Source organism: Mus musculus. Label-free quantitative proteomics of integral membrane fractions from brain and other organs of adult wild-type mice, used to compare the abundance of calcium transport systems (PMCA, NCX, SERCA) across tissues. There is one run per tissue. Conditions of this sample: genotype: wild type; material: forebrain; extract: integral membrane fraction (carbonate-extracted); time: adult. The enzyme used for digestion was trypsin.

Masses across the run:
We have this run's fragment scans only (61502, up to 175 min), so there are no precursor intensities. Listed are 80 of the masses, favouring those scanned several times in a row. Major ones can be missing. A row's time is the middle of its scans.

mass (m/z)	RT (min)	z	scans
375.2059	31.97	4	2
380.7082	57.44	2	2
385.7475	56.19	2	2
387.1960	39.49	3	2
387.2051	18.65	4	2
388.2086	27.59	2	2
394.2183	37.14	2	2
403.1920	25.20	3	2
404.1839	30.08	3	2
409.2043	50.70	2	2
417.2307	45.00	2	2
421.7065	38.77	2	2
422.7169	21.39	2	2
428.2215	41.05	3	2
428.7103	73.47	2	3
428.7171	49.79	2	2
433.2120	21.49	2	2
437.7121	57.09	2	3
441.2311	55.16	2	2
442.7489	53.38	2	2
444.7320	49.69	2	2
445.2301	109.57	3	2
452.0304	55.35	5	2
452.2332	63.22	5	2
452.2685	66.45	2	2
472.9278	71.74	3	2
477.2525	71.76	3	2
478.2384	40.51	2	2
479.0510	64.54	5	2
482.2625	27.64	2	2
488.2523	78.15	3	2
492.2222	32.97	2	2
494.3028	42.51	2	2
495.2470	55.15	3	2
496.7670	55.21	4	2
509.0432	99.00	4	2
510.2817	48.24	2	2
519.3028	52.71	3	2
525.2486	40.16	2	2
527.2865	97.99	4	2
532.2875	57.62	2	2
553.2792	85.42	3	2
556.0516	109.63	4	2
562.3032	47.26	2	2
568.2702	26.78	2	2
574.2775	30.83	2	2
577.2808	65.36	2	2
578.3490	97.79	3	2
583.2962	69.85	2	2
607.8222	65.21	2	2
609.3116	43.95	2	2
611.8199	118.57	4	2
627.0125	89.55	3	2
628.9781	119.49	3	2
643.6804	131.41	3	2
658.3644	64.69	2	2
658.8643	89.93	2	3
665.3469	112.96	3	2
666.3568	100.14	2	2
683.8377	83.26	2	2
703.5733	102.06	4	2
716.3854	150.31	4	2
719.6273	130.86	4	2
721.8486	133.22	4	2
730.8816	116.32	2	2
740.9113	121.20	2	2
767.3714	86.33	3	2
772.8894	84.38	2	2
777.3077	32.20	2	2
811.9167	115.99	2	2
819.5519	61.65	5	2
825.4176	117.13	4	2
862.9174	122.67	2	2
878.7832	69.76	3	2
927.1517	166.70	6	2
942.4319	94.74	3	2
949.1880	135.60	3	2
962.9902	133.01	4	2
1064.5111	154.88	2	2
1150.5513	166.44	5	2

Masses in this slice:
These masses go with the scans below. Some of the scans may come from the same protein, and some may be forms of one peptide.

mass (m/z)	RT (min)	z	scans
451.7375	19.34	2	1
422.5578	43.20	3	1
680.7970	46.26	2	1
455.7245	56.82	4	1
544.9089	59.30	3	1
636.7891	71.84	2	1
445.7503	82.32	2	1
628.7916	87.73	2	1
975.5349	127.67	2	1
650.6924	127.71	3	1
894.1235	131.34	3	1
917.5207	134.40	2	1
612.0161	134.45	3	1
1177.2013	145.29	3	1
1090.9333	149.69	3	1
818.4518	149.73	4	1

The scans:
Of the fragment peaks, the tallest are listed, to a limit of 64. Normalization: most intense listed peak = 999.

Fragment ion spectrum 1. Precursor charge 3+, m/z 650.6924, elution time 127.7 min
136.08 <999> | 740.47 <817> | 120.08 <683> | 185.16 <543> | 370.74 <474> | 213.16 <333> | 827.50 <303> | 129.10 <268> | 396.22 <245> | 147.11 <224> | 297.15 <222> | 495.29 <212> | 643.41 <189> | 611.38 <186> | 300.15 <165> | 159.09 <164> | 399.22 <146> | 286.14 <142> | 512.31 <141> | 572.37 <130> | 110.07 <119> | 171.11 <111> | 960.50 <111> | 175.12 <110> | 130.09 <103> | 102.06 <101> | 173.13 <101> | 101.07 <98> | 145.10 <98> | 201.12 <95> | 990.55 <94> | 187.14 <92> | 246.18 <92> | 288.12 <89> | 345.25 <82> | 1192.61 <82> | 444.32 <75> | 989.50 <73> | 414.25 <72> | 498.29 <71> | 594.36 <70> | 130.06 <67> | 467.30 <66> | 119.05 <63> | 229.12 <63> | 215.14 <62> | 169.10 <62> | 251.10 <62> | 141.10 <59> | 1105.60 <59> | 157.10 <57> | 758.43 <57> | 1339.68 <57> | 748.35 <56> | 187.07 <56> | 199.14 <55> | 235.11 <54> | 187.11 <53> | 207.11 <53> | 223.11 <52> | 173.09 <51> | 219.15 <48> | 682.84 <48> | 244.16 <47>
First choice: VILGEVFSDYSPAQVVVK
Chance of being right: 99%
Source protein: Serine/threonine-protein kinase LMTK3 (Lmtk3, Q5XJV6)
Peaks accounted for: 147.11 is y1+ | 246.18 is y2+ | 345.25 is y3+ | 173.13 is y3++ | 444.32 is y4+ | 572.37 is y5+ | 643.41 is y6+ | 740.47 is y7+ | 370.74 is y7++ | 827.50 is y8+ | 414.25 is y8++ | 990.55 is y9+ | 1105.60 is y10+ | 1192.61 is y11+ | 1339.68 is y12+ | 213.16 is b2+ | 512.31 is b5+ | 611.38 is b6+ | 758.43 is b7+ | 960.50 is b9+ | 129.10 is y1-H2O+ | 130.09 is y1-NH3+ | 185.16 is a2+ | 141.10 is internal-PA-CO | 169.10 is internal-PA | 171.11 is internal-LG | 187.07 is internal-GE | 199.14 is internal-VV | 201.12 is internal-EV-CO | 207.11 is internal-FS-CO | 223.11 is internal-YS-CO | 229.12 is internal-EV | 235.11 is internal-FS | 251.10 is internal-YS | 286.14 is internal-GEV | 297.15 is internal-PAQ | 300.15 is internal-LGE | 396.22 is internal-PAQV | 399.22 is internal-LGEV | 495.29 is internal-PAQVV | 594.36 is internal-PAQVVV | 101.07 is imm Q | 102.06 is imm E | 120.08 is imm F | 136.08 is imm Y

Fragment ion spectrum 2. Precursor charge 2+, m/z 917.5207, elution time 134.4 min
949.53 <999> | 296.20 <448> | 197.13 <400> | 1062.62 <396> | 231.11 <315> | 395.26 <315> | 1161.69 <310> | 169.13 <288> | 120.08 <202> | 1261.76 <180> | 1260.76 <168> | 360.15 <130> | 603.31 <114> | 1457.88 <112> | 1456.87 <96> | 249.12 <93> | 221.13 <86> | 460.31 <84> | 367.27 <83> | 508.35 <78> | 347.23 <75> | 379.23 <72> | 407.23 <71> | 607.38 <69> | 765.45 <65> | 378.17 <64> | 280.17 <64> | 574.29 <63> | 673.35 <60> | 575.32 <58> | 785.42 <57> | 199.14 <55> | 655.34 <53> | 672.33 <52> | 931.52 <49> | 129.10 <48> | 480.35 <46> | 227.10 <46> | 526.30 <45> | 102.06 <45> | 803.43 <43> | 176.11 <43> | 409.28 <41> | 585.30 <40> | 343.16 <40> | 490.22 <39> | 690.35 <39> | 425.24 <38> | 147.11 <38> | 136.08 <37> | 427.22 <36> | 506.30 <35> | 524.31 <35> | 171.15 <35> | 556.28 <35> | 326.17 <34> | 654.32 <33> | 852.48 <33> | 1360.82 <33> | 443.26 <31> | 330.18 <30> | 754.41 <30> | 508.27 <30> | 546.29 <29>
First choice: FTEPVVVLPSGTFLSLK
Chance of being right: 99%
Source protein: Syntaxin-binding protein 5-like (Stxbp5l, Q5DQR4)
Peaks accounted for: 147.11 is y1+ | 347.23 is y3+ | 460.31 is y4+ | 607.38 is y5+ | 765.45 is y7+ | 852.48 is y8+ | 949.53 is y9+ | 1062.62 is y10+ | 1161.69 is y11+ | 1260.76 is y12+ | 1456.87 is y14+ | 249.12 is b2+ | 378.17 is b3+ | 574.29 is b5+ | 673.35 is b6+ | 129.10 is y1-H2O+ | 931.52 is y9-H2O+ | 231.11 is b2-H2O+ | 360.15 is b3-H2O+ | 556.28 is b5-H2O+ | 655.34 is b6-H2O+ | 754.41 is b7-H2O+ | 221.13 is a2+ | 546.29 is a5+ | 169.13 is internal-PV-CO | 171.15 is internal-VV-CO | 197.13 is internal-PV | 199.14 is internal-VV | 227.10 is internal-EP | 296.20 is internal-PVV | 326.17 is internal-EPV | 343.16 is internal-PSGT | 395.26 is internal-PVVV | 409.28 is internal-VVLP | 425.24 is internal-EPVV | 427.22 is internal-TEPV | 508.35 is internal-PVVVL | 603.31 is internal-PSGTFL | 102.06 is imm E | 120.08 is imm F | 1261.76 is y12+ iso1 | 1457.88 is y14+ iso1

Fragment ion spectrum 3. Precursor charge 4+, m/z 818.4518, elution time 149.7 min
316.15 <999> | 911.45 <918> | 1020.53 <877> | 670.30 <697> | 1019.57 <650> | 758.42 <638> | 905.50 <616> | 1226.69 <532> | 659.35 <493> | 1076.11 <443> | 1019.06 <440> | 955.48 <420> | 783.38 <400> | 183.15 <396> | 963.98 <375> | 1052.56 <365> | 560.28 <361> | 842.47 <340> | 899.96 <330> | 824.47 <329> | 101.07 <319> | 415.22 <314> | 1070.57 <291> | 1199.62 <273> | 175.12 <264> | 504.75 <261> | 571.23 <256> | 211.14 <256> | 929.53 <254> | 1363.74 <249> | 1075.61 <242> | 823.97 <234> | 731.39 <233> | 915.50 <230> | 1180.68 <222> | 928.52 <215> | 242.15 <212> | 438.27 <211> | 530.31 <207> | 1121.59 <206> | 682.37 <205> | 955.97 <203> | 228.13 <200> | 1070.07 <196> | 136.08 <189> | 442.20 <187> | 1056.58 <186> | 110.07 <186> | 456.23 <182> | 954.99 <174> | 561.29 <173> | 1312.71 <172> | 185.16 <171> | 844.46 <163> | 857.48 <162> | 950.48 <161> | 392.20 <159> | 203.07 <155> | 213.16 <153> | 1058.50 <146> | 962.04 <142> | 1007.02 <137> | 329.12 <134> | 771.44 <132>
First choice: SPQEEVLQPLINLYGLLHGLQAVVVQQER
Chance of being right: 98%
Source protein: Rho guanine nucleotide exchange factor 2 (Arhgef2, Q60875)
Peaks accounted for: 175.12 is y1+ | 560.28 is y4+ | 659.35 is y5+ | 758.42 is y6+ | 857.48 is y7+ | 928.52 is y8+ | 1056.58 is y9+ | 1226.69 is y11+ | 1363.74 is y12+ | 682.37 is y12++ | 823.97 is y15++ | 905.50 is y16++ | 962.04 is y17++ | 1019.06 is y18++ | 1075.61 is y19++ | 1180.68 is y21++ | 571.23 is b5+ | 670.30 is b6+ | 783.38 is b7+ | 911.45 is b8+ | 1121.59 is b10+ | 183.15 is internal-PL-CO | 185.16 is internal-VL-CO | 211.14 is internal-PL | 213.16 is internal-VL | 228.13 is internal-IN | 242.15 is internal-LQ | 438.27 is internal-VLQP | 101.07 is imm Q | 110.07 is imm H | 136.08 is imm Y | 824.47 is y15++ iso1 | 929.53 is y8+ iso1 | 1019.57 is y18++ iso1 | 1076.11 is y19++ iso1

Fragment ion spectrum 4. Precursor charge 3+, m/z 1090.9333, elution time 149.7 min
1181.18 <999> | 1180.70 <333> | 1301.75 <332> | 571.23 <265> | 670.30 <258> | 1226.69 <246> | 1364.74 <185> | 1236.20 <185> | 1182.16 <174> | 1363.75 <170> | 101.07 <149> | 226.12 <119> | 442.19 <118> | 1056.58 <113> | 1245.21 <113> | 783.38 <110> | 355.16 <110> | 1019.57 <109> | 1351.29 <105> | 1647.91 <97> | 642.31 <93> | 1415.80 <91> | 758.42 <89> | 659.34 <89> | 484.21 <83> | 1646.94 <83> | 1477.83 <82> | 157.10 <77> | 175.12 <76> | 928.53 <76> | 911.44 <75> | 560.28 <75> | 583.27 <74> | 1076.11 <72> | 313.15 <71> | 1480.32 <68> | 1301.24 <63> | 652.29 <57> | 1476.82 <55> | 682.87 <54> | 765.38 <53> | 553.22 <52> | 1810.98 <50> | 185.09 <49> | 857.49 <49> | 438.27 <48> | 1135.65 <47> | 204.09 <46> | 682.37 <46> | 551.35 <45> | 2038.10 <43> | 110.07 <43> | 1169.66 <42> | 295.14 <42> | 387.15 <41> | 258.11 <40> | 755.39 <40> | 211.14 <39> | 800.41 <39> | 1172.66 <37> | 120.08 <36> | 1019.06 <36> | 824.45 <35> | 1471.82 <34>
Same neutral mass as scan 3, in a different charge state and at about the same time. Recurring here: that scan's y7+, y8+, y9+, y11+, y12+, y12++, y18++ and y21++.
First choice: SPQEEVLQPLINLYGLLHGLQAVVVQQER
Chance of being right: 99%
Source protein: Rho guanine nucleotide exchange factor 2 (Arhgef2, Q60875)
Peaks accounted for: 175.12 is y1+ | 560.28 is y4+ | 659.34 is y5+ | 758.42 is y6+ | 857.49 is y7+ | 928.53 is y8+ | 1056.58 is y9+ | 1169.66 is y10+ | 1226.69 is y11+ | 1363.75 is y12+ | 682.37 is y12++ | 1476.82 is y13+ | 1646.94 is y15+ | 1019.06 is y18++ | 1180.70 is y21++ | 1301.24 is y23++ | 185.09 is b2+ | 313.15 is b3+ | 442.19 is b4+ | 571.23 is b5+ | 670.30 is b6+ | 783.38 is b7+ | 911.44 is b8+ | 642.31 is y5-NH3+ | 1236.20 is y22-NH3++ | 295.14 is b3-H2O+ | 553.22 is b5-H2O+ | 652.29 is b6-H2O+ | 765.38 is b7-H2O+ | 157.10 is a2+ | 755.39 is a7+ | 211.14 is internal-PL | 226.12 is internal-PQ | 258.11 is internal-QE | 355.16 is internal-PQE | 387.15 is internal-QEE | 438.27 is internal-VLQP | 484.21 is internal-PQEE | 551.35 is internal-PLINL | 583.27 is internal-PQEEV | 101.07 is imm Q | 110.07 is imm H | 682.87 is y12++ iso1 | 1364.74 is y12+ iso1 | 1477.83 is y13+ iso1

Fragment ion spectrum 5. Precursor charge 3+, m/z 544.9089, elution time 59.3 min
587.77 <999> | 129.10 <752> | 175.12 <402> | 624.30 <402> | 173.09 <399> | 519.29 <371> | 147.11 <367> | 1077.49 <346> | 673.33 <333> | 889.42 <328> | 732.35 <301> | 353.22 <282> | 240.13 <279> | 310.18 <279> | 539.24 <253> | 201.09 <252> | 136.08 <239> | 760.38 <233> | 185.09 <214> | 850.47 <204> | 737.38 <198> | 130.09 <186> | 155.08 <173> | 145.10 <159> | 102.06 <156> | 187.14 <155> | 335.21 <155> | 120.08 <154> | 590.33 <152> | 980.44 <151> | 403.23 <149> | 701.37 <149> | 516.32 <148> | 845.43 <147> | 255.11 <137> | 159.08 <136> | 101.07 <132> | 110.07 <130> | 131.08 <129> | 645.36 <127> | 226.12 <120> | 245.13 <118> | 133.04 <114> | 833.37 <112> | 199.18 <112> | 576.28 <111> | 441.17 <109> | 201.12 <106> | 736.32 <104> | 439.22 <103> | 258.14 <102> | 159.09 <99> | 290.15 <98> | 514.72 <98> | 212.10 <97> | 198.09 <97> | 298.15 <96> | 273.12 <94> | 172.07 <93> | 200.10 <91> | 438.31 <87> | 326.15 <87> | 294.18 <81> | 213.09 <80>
First choice: GGGTADPPFC[Carbamidomethyl]PHYEK
Chance of being right: 99%
Source protein: Ephrin-B3 (Efnb3, O35393)
Peaks accounted for: 147.11 is y1+ | 439.22 is y3+ | 576.28 is y4+ | 673.33 is y5+ | 833.37 is y6+ | 980.44 is y7+ | 1077.49 is y8+ | 539.24 is y8++ | 587.77 is y9++ | 172.07 is b3+ | 273.12 is b4+ | 129.10 is y1-H2O+ | 130.09 is y1-NH3+ | 258.14 is y2-H2O+ | 255.11 is b4-H2O+ | 326.15 is b5-H2O+ | 441.17 is b6-H2O+ | 245.13 is a4+ | 736.32 is internal-PPFC[Carbamidomethyl]PH | 102.06 is imm E | 110.07 is imm H | 120.08 is imm F | 133.04 is imm C(cam) | 136.08 is imm Y

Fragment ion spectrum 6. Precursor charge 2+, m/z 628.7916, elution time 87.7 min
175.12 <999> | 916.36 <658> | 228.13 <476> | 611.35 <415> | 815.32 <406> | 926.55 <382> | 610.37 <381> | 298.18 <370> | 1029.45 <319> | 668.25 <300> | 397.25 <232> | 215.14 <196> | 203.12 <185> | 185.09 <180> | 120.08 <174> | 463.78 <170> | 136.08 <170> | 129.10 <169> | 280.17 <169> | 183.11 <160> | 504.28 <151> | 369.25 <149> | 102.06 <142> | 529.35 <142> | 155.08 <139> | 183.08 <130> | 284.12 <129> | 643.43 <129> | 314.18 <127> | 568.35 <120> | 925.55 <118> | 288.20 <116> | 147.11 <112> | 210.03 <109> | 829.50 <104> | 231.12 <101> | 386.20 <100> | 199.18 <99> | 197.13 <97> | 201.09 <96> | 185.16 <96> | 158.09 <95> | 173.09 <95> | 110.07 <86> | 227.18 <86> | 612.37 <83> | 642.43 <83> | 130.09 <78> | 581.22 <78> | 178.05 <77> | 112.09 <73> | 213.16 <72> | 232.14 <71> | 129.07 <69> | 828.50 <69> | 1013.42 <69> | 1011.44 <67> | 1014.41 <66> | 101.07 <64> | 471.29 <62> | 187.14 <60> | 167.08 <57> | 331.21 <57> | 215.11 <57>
First choice: GAVLTFSC[Carbamidomethyl]MDR
Chance of being right: 99%
Source protein: Syntaxin-binding protein 5-like (Stxbp5l, Q5DQR4)
Peaks accounted for: 175.12 is y1+ | 581.22 is y4+ | 668.25 is y5+ | 815.32 is y6+ | 916.36 is y7+ | 1029.45 is y8+ | 129.07 is b2+ | 228.13 is b3+ | 158.09 is y1-NH3+ | 1011.44 is y8-H2O+ | 101.07 is a2+ | 112.09 is imm R-NH3 | 120.08 is imm F
Probably mixed in: EAEPGELGIALR/2 at m/z 627.84, with 201.09 is b2+ | 288.20 is y2+ | 529.35 is y5+ | 642.43 is y6+ | 828.50 is y8+ | 925.55 is y9+

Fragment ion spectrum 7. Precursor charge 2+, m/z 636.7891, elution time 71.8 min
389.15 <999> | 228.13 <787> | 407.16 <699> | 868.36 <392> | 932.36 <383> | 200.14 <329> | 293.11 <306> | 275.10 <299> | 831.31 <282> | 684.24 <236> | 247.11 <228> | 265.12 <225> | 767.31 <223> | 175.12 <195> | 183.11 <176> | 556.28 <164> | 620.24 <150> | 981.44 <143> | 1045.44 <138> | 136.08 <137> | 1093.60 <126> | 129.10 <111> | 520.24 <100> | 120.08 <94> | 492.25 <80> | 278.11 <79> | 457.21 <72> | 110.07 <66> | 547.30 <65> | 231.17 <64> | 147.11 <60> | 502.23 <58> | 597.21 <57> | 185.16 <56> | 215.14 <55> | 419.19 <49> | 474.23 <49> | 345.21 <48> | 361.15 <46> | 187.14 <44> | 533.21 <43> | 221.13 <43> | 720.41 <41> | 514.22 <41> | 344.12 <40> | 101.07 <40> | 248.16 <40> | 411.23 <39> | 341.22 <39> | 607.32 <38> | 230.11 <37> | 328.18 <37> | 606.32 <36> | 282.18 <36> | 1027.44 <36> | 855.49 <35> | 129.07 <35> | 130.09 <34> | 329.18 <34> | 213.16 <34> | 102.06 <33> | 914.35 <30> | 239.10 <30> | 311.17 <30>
Against scan 6, this peptide measures about 15.99 Da heavier. Recurring here: that scan's b2+, b3+ and y1+. Shifted by that mass: that scan's y4+ to 597.21, y5+ to 684.24, y6+ to 831.31, y7+ to 932.36, y8+ to 1045.44.
First choice: GAVLTFSC[Carbamidomethyl]M[Oxidation]DR
Chance of being right: 99%
Source protein: Syntaxin-binding protein 5-like (Stxbp5l, Q5DQR4)
Peaks accounted for: 175.12 is y1+ | 597.21 is y4+ | 684.24 is y5+ | 831.31 is y6+ | 932.36 is y7+ | 1045.44 is y8+ | 129.07 is b2+ | 228.13 is b3+ | 341.22 is b4+ | 620.24 is y5-CH4SO+ | 767.31 is y6-CH4SO+ | 407.16 is y6-H2O++ | 868.36 is y7-CH4SO+ | 914.35 is y7-H2O+ | 981.44 is y8-CH4SO+ | 1027.44 is y8-H2O+ | 514.22 is y8-H2O++ | 101.07 is a2+ | 200.14 is a3+ | 120.08 is imm F

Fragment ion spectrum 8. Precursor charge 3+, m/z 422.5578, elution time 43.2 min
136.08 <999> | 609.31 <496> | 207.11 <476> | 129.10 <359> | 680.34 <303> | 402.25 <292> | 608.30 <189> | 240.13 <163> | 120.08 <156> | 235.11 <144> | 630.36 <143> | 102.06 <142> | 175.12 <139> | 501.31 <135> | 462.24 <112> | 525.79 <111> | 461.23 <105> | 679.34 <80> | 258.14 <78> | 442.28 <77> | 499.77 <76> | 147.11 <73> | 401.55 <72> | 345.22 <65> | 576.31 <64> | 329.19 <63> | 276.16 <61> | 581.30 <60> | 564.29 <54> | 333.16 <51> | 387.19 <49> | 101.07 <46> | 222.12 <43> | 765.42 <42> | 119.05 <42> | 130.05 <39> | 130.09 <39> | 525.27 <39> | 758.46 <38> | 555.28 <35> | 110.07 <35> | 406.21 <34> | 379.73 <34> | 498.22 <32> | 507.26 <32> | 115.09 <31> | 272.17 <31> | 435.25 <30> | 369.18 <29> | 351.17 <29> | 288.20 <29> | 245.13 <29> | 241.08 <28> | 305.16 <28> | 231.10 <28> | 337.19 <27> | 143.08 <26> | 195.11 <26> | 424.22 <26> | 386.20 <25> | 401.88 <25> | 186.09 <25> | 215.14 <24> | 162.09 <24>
First choice: NTERPPEIGPR
Chance of being right: 90%
Source protein: Serine/threonine-protein kinase LMTK3 (Lmtk3, Q5XJV6)
Peaks accounted for: 175.12 is y1+ | 272.17 is y2+ | 329.19 is y3+ | 442.28 is y4+ | 765.42 is y7+ | 525.79 is y9++ | 576.31 is y10++ | 102.06 is imm E

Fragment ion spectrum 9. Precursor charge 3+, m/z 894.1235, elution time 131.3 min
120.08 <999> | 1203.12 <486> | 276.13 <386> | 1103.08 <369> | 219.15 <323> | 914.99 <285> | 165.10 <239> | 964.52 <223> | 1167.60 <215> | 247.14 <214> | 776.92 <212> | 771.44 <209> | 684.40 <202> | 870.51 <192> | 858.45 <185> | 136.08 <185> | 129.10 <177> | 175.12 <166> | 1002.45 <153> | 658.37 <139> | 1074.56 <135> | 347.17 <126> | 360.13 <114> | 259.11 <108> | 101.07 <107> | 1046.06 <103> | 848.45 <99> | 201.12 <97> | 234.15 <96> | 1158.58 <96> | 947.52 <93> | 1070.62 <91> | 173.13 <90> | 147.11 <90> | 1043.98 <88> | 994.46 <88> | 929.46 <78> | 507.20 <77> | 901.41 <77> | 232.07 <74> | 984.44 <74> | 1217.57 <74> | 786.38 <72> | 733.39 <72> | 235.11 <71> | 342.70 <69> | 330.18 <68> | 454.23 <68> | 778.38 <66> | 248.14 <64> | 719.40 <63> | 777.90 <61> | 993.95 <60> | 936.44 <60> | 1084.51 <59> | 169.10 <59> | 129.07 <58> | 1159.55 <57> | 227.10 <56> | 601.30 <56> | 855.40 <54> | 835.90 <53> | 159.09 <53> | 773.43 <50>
First choice: FQAEGGYVLYPQIGDRLDLLC[Carbamidomethyl]PR
Chance of being right: 99%
Source protein: Ephrin-B3 (Efnb3, O35393)
Peaks accounted for: 175.12 is y1+ | 658.37 is y5+ | 776.92 is y13++ | 858.45 is y14++ | 914.99 is y15++ | 964.52 is y16++ | 1046.06 is y17++ | 1074.56 is y18++ | 1103.08 is y19++ | 1167.60 is y20++ | 1203.12 is y21++ | 276.13 is b2+ | 347.17 is b3+ | 259.11 is b2-NH3+ | 101.07 is imm Q | 120.08 is imm F | 136.08 is imm Y

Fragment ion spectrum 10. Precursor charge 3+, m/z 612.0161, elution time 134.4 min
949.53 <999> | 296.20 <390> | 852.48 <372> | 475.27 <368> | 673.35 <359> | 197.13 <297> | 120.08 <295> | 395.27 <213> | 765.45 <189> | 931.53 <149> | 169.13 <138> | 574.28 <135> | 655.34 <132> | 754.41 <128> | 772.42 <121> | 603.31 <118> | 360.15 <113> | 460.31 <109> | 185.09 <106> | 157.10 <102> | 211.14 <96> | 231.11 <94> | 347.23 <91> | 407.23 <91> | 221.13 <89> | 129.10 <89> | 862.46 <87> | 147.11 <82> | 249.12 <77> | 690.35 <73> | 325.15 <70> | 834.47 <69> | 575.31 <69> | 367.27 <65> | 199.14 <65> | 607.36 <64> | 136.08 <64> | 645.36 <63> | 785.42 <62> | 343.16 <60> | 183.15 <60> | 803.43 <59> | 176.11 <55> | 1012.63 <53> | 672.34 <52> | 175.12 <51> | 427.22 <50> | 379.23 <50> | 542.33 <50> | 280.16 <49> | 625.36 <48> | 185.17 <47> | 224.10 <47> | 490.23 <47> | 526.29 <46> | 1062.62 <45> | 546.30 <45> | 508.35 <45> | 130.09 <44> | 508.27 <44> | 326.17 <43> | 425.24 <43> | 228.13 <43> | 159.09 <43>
Same neutral mass as scan 2, at another charge and at about the same time. Recurring here: scan 2's b6+, y1+, y3+, y4+, y7+, y8+, y9+ and y10+.
First choice: FTEPVVVLPSGTFLSLK
Chance of being right: 99%
Source protein: Syntaxin-binding protein 5-like (Stxbp5l, Q5DQR4)
Peaks accounted for: 147.11 is y1+ | 347.23 is y3+ | 460.31 is y4+ | 765.45 is y7+ | 852.48 is y8+ | 949.53 is y9+ | 475.27 is y9++ | 1062.62 is y10+ | 249.12 is b2+ | 574.28 is b5+ | 673.35 is b6+ | 772.42 is b7+ | 129.10 is y1-H2O+ | 130.09 is y1-NH3+ | 834.47 is y8-H2O+ | 931.53 is y9-H2O+ | 231.11 is b2-H2O+ | 360.15 is b3-H2O+ | 655.34 is b6-H2O+ | 754.41 is b7-H2O+ | 221.13 is a2+ | 645.36 is a6+ | 157.10 is internal-PS-CO | 169.13 is internal-PV-CO | 183.15 is internal-LP-CO | 185.09 is internal-PS | 197.13 is internal-PV | 199.14 is internal-VV | 211.14 is internal-LP | 296.20 is internal-PVV | 326.17 is internal-EPV | 343.16 is internal-PSGT | 395.27 is internal-PVVV | 425.24 is internal-EPVV | 490.23 is internal-PSGTF | 508.35 is internal-PVVVL | 603.31 is internal-PSGTFL | 120.08 is imm F

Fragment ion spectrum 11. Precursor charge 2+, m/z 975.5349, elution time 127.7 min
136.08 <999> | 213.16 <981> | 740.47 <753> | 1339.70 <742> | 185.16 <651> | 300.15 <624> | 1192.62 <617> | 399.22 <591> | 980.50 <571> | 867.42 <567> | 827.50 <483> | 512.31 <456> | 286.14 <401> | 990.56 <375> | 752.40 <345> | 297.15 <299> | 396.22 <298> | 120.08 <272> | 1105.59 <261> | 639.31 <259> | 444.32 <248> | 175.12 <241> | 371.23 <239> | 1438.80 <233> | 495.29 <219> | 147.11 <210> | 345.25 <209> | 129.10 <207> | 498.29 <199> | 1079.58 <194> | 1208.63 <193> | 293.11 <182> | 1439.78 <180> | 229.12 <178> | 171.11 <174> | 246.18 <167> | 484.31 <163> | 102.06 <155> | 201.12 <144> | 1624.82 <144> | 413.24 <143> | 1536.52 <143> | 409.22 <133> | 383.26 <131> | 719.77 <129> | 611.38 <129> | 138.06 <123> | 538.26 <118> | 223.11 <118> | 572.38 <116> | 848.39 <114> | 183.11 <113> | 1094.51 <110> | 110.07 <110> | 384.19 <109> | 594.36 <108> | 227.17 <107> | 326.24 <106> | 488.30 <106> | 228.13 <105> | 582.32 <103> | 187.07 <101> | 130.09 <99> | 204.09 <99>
Same neutral mass as scan 1, in a different charge state and at about the same time. The peaks in common include that scan's y4+, y5+, y7+, y8+, y9+, y10+, y11+ and y12+.
First choice: VILGEVFSDYSPAQVVVK
Chance of being right: 99%
Source protein: Serine/threonine-protein kinase LMTK3 (Lmtk3, Q5XJV6)
Peaks accounted for: 147.11 is y1+ | 246.18 is y2+ | 345.25 is y3+ | 444.32 is y4+ | 572.38 is y5+ | 740.47 is y7+ | 827.50 is y8+ | 990.56 is y9+ | 1105.59 is y10+ | 1192.62 is y11+ | 1339.70 is y12+ | 1624.82 is y15+ | 213.16 is b2+ | 326.24 is b3+ | 383.26 is b4+ | 512.31 is b5+ | 611.38 is b6+ | 129.10 is y1-H2O+ | 130.09 is y1-NH3+ | 185.16 is a2+ | 484.31 is a5+ | 171.11 is internal-LG | 187.07 is internal-GE | 201.12 is internal-EV-CO | 227.17 is internal-IL | 228.13 is internal-QV | 229.12 is internal-EV | 286.14 is internal-GEV | 297.15 is internal-PAQ | 300.15 is internal-LGE | 384.19 is internal-SPAQ | 396.22 is internal-PAQV | 399.22 is internal-LGEV | 413.24 is internal-ILGE | 495.29 is internal-PAQVV | 594.36 is internal-PAQVVV | 102.06 is imm E | 120.08 is imm F | 136.08 is imm Y

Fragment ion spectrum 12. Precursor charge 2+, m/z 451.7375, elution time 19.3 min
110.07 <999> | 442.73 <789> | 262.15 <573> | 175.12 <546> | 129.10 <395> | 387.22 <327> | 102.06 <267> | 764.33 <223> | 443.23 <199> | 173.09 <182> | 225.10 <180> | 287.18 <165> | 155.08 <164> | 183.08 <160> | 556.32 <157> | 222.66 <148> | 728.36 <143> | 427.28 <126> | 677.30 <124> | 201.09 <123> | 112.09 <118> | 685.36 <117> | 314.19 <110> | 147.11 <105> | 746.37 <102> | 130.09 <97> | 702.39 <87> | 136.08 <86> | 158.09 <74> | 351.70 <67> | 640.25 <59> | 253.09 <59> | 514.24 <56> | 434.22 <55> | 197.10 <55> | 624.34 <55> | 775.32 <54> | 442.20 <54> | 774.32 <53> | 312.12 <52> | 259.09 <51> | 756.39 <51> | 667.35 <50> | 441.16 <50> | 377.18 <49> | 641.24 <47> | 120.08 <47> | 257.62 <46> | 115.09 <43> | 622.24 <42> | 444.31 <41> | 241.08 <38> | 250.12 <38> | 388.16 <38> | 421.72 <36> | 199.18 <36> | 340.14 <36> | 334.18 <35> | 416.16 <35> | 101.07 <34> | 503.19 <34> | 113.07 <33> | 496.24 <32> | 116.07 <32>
First choice: EAEEIRR
Chance of being right: 99%
Source protein: Rho guanine nucleotide exchange factor 2 (Arhgef2, Q60875)
Peaks accounted for: 175.12 is y1+ | 444.31 is y3+ | 287.18 is y4++ | 702.39 is y5+ | 351.70 is y5++ | 387.22 is y6++ | 201.09 is b2+ | 728.36 is b6+ | 158.09 is y1-NH3+ | 314.19 is y2-NH3+ | 427.28 is y3-NH3+ | 556.32 is y4-NH3+ | 685.36 is y5-NH3+ | 756.39 is y6-NH3+ | 183.08 is b2-H2O+ | 312.12 is b3-H2O+ | 441.16 is b4-H2O+ | 102.06 is a1+ | 173.09 is a2+ | 442.73 is p-H2O++ | 241.08 is internal-EE-H2O | 259.09 is internal-EE | 112.09 is imm R-NH3

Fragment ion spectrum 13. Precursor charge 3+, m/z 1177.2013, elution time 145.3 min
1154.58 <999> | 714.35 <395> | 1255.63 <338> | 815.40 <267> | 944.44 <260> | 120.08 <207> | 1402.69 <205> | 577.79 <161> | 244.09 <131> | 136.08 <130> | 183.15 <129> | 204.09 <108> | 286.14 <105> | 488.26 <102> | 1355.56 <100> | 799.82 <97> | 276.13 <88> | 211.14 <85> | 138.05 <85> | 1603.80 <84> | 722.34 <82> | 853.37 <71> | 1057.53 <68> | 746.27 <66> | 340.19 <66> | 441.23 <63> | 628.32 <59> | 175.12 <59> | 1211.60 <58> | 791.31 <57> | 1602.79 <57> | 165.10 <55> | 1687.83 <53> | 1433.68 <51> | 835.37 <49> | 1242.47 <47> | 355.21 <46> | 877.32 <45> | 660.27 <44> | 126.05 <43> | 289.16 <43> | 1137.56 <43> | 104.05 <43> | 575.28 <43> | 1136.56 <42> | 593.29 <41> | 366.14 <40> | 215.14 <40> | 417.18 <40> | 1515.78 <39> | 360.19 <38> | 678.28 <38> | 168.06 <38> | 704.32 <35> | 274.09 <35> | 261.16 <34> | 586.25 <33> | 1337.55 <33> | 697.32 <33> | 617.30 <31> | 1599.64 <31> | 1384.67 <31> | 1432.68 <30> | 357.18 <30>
First choice: LTYSQEMC[Carbamidomethyl]DNIQDMLGDLFTPIETPEAQNR
Chance of being right: 99%
Source protein: Syntaxin-binding protein 5-like (Stxbp5l, Q5DQR4)
Peaks accounted for: 175.12 is y1+ | 289.16 is y2+ | 488.26 is y4+ | 617.30 is y5+ | 714.35 is y6+ | 815.40 is y7+ | 944.44 is y8+ | 1057.53 is y9+ | 1154.58 is y10+ | 577.79 is y10++ | 1255.63 is y11+ | 628.32 is y11++ | 1402.69 is y12+ | 1515.78 is y13+ | 1687.83 is y15+ | 215.14 is b2+ | 593.29 is b5+ | 722.34 is b6+ | 853.37 is b7+ | 1242.47 is b10+ | 1355.56 is b11+ | 697.32 is y6-NH3+ | 1136.56 is y10-H2O+ | 1137.56 is y10-NH3+ | 1384.67 is y12-H2O+ | 360.19 is b3-H2O+ | 575.28 is b5-H2O+ | 704.32 is b6-H2O+ | 1337.55 is b11-H2O+ | 183.15 is internal-PI-CO | 211.14 is internal-PI | 244.09 is internal-QD | 261.16 is internal-LF | 286.14 is internal-LGD | 340.19 is internal-PIE | 357.18 is internal-IQD | 417.18 is internal-DMLG | 441.23 is internal-TPIE | 104.05 is imm M | 120.08 is imm F | 136.08 is imm Y

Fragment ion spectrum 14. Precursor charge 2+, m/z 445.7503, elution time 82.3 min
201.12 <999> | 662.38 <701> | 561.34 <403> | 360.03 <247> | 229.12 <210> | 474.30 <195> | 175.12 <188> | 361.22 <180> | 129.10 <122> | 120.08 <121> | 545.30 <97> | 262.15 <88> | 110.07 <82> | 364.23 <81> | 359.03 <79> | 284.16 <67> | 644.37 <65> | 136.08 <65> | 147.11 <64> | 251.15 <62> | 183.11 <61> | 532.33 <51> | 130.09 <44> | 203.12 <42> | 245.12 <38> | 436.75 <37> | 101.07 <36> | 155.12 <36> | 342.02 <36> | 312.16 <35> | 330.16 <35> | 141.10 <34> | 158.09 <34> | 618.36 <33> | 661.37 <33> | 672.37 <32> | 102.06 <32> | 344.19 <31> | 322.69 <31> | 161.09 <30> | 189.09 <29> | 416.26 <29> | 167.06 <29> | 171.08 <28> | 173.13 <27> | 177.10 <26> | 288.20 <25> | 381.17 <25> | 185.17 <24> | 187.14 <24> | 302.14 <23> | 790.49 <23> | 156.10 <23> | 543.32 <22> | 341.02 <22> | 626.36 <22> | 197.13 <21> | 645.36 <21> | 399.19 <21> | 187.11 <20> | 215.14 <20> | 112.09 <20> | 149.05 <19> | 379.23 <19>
First choice: DLTSLVSR
Chance of being right: 99%
Source protein: Serine/threonine-protein kinase LMTK3 (Lmtk3, Q5XJV6)
Peaks accounted for: 175.12 is y1+ | 262.15 is y2+ | 361.22 is y3+ | 474.30 is y4+ | 561.34 is y5+ | 662.38 is y6+ | 229.12 is b2+ | 330.16 is b3+ | 158.09 is y1-NH3+ | 245.12 is y2-NH3+ | 344.19 is y3-NH3+ | 543.32 is y5-H2O+ | 644.37 is y6-H2O+ | 322.69 is y6-H2O++ | 379.23 is y7-H2O++ | 312.16 is b3-H2O+ | 399.19 is b4-H2O+ | 201.12 is a2+ | 436.75 is p-H2O++ | 161.09 is internal-TS-CO | 171.08 is internal-TS-H2O | 187.11 is internal-VS | 187.14 is internal-LT-CO | 189.09 is internal-TS | 197.13 is internal-LT-H2O | 215.14 is internal-LT | 112.09 is imm R-NH3

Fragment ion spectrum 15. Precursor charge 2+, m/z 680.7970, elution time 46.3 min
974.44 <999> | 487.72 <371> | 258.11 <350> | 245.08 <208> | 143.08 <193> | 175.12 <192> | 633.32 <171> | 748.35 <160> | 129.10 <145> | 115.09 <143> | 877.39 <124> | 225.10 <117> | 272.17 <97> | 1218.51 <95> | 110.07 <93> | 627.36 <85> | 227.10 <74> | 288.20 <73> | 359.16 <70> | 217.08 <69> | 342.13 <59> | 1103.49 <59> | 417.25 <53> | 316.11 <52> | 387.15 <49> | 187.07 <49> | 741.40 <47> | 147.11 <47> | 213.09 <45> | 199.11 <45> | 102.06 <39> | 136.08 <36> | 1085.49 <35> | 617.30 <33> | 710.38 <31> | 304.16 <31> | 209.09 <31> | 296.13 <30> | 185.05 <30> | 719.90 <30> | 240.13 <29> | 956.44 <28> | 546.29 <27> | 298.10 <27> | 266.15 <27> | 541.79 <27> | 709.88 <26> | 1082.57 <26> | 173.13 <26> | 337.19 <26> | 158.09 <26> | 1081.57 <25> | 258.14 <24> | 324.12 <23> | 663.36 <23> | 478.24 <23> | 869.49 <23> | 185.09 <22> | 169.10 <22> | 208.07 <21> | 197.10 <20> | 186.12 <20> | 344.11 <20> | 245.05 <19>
First choice: AADEPEDSELER
Chance of being right: 99%
Source protein: Serine/threonine-protein kinase LMTK3 (Lmtk3, Q5XJV6)
Peaks accounted for: 175.12 is y1+ | 304.16 is y2+ | 417.25 is y3+ | 546.29 is y4+ | 633.32 is y5+ | 748.35 is y6+ | 877.39 is y7+ | 974.44 is y8+ | 487.72 is y8++ | 1103.49 is y9+ | 1218.51 is y10+ | 143.08 is b2+ | 258.11 is b3+ | 387.15 is b4+ | 158.09 is y1-NH3+ | 956.44 is y8-H2O+ | 115.09 is a2+ | 359.16 is a4+ | 187.07 is internal-AD | 199.11 is internal-EP-CO | 209.09 is internal-EP-H2O | 217.08 is internal-SE | 227.10 is internal-EP | 245.08 is internal-DE | 298.10 is internal-ADE-H2O | 316.11 is internal-ADE | 324.12 is internal-DEP-H2O | 342.13 is internal-DEP | 102.06 is imm E

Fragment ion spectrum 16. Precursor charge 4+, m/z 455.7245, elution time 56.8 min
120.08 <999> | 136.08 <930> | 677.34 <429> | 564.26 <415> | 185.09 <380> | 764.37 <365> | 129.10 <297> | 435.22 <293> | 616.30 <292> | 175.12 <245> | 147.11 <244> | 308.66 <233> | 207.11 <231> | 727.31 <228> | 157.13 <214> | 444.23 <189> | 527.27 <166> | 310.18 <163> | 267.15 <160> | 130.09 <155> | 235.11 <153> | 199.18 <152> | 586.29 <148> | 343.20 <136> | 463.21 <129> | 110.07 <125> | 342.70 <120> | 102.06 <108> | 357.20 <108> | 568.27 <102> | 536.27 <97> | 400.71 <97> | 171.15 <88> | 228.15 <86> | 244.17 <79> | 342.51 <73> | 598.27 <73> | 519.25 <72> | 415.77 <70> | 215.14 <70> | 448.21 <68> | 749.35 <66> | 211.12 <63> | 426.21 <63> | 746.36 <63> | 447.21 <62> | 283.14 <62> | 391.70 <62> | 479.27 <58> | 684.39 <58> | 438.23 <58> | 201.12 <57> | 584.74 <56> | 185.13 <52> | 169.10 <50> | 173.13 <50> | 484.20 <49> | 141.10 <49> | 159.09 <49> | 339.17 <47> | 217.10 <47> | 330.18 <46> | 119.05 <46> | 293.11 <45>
First choice: ARPPGPHSSPSYEFYK
Chance of being right: 99%
Source protein: Ephrin-B3 (Efnb3, O35393)
Peaks accounted for: 147.11 is y1+ | 310.18 is y2+ | 586.29 is y4+ | 749.35 is y5+ | 228.15 is b2+ | 479.27 is b5+ | 357.20 is b7++ | 400.71 is b8++ | 444.23 is b9++ | 536.27 is b11++ | 129.10 is y1-H2O+ | 130.09 is y1-NH3+ | 568.27 is y4-H2O+ | 211.12 is b2-NH3+ | 391.70 is b8-H2O++ | 435.22 is b9-H2O++ | 527.27 is b11-H2O++ | 185.09 is internal-SP | 293.11 is internal-YE | 102.06 is imm E | 110.07 is imm H | 120.08 is imm F | 136.08 is imm Y

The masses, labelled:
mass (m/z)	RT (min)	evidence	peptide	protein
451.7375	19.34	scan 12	EAEEIRR	Arhgef2
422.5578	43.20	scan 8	NTERPPEIGPR	Lmtk3
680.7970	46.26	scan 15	AADEPEDSELER	Lmtk3
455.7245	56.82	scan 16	ARPPGPHSSPSYEFYK	Efnb3
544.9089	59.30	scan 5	GGGTADPPFC[Carbamidomethyl]PHYEK	Efnb3
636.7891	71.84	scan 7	GAVLTFSC[Carbamidomethyl]M[Oxidation]DR	Stxbp5l
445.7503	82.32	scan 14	DLTSLVSR	Lmtk3
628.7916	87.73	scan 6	GAVLTFSC[Carbamidomethyl]MDR	Stxbp5l
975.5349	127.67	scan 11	VILGEVFSDYSPAQVVVK	Lmtk3
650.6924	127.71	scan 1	VILGEVFSDYSPAQVVVK	Lmtk3
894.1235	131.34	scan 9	FQAEGGYVLYPQIGDRLDLLC[Carbamidomethyl]PR	Efnb3
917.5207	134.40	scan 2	FTEPVVVLPSGTFLSLK	Stxbp5l
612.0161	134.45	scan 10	FTEPVVVLPSGTFLSLK	Stxbp5l
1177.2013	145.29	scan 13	LTYSQEMC[Carbamidomethyl]DNIQDMLGDLFTPIETPEAQNR	Stxbp5l
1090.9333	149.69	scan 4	SPQEEVLQPLINLYGLLHGLQAVVVQQER	Arhgef2
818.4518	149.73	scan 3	SPQEEVLQPLINLYGLLHGLQAVVVQQER	Arhgef2

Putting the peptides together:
- Scans 1, 8, 11, 14 and 15: 4 peptides of Serine/threonine-protein kinase LMTK3 (Lmtk3, Q5XJV6). These scans cover residues 147-164, 903-910, 995-1005 and 1299-1310 of its 1424 residues.
- Scans 2, 6, 7, 10 and 13: 3 peptides of Syntaxin-binding protein 5-like (Stxbp5l, Q5DQR4). These scans cover residues 876-903 and 1050-1079 of its 1185 residues.
- Scans 3, 4 and 12: 2 peptides of Rho guanine nucleotide exchange factor 2 (Arhgef2, Q60875). These scans cover residues 732-760 and 851-857 of its 985 residues.
- Scans 5, 9 and 16: 3 peptides of Ephrin-B3 (Efnb3, O35393). These scans cover residues 42-80 and 299-313 of its 340 residues.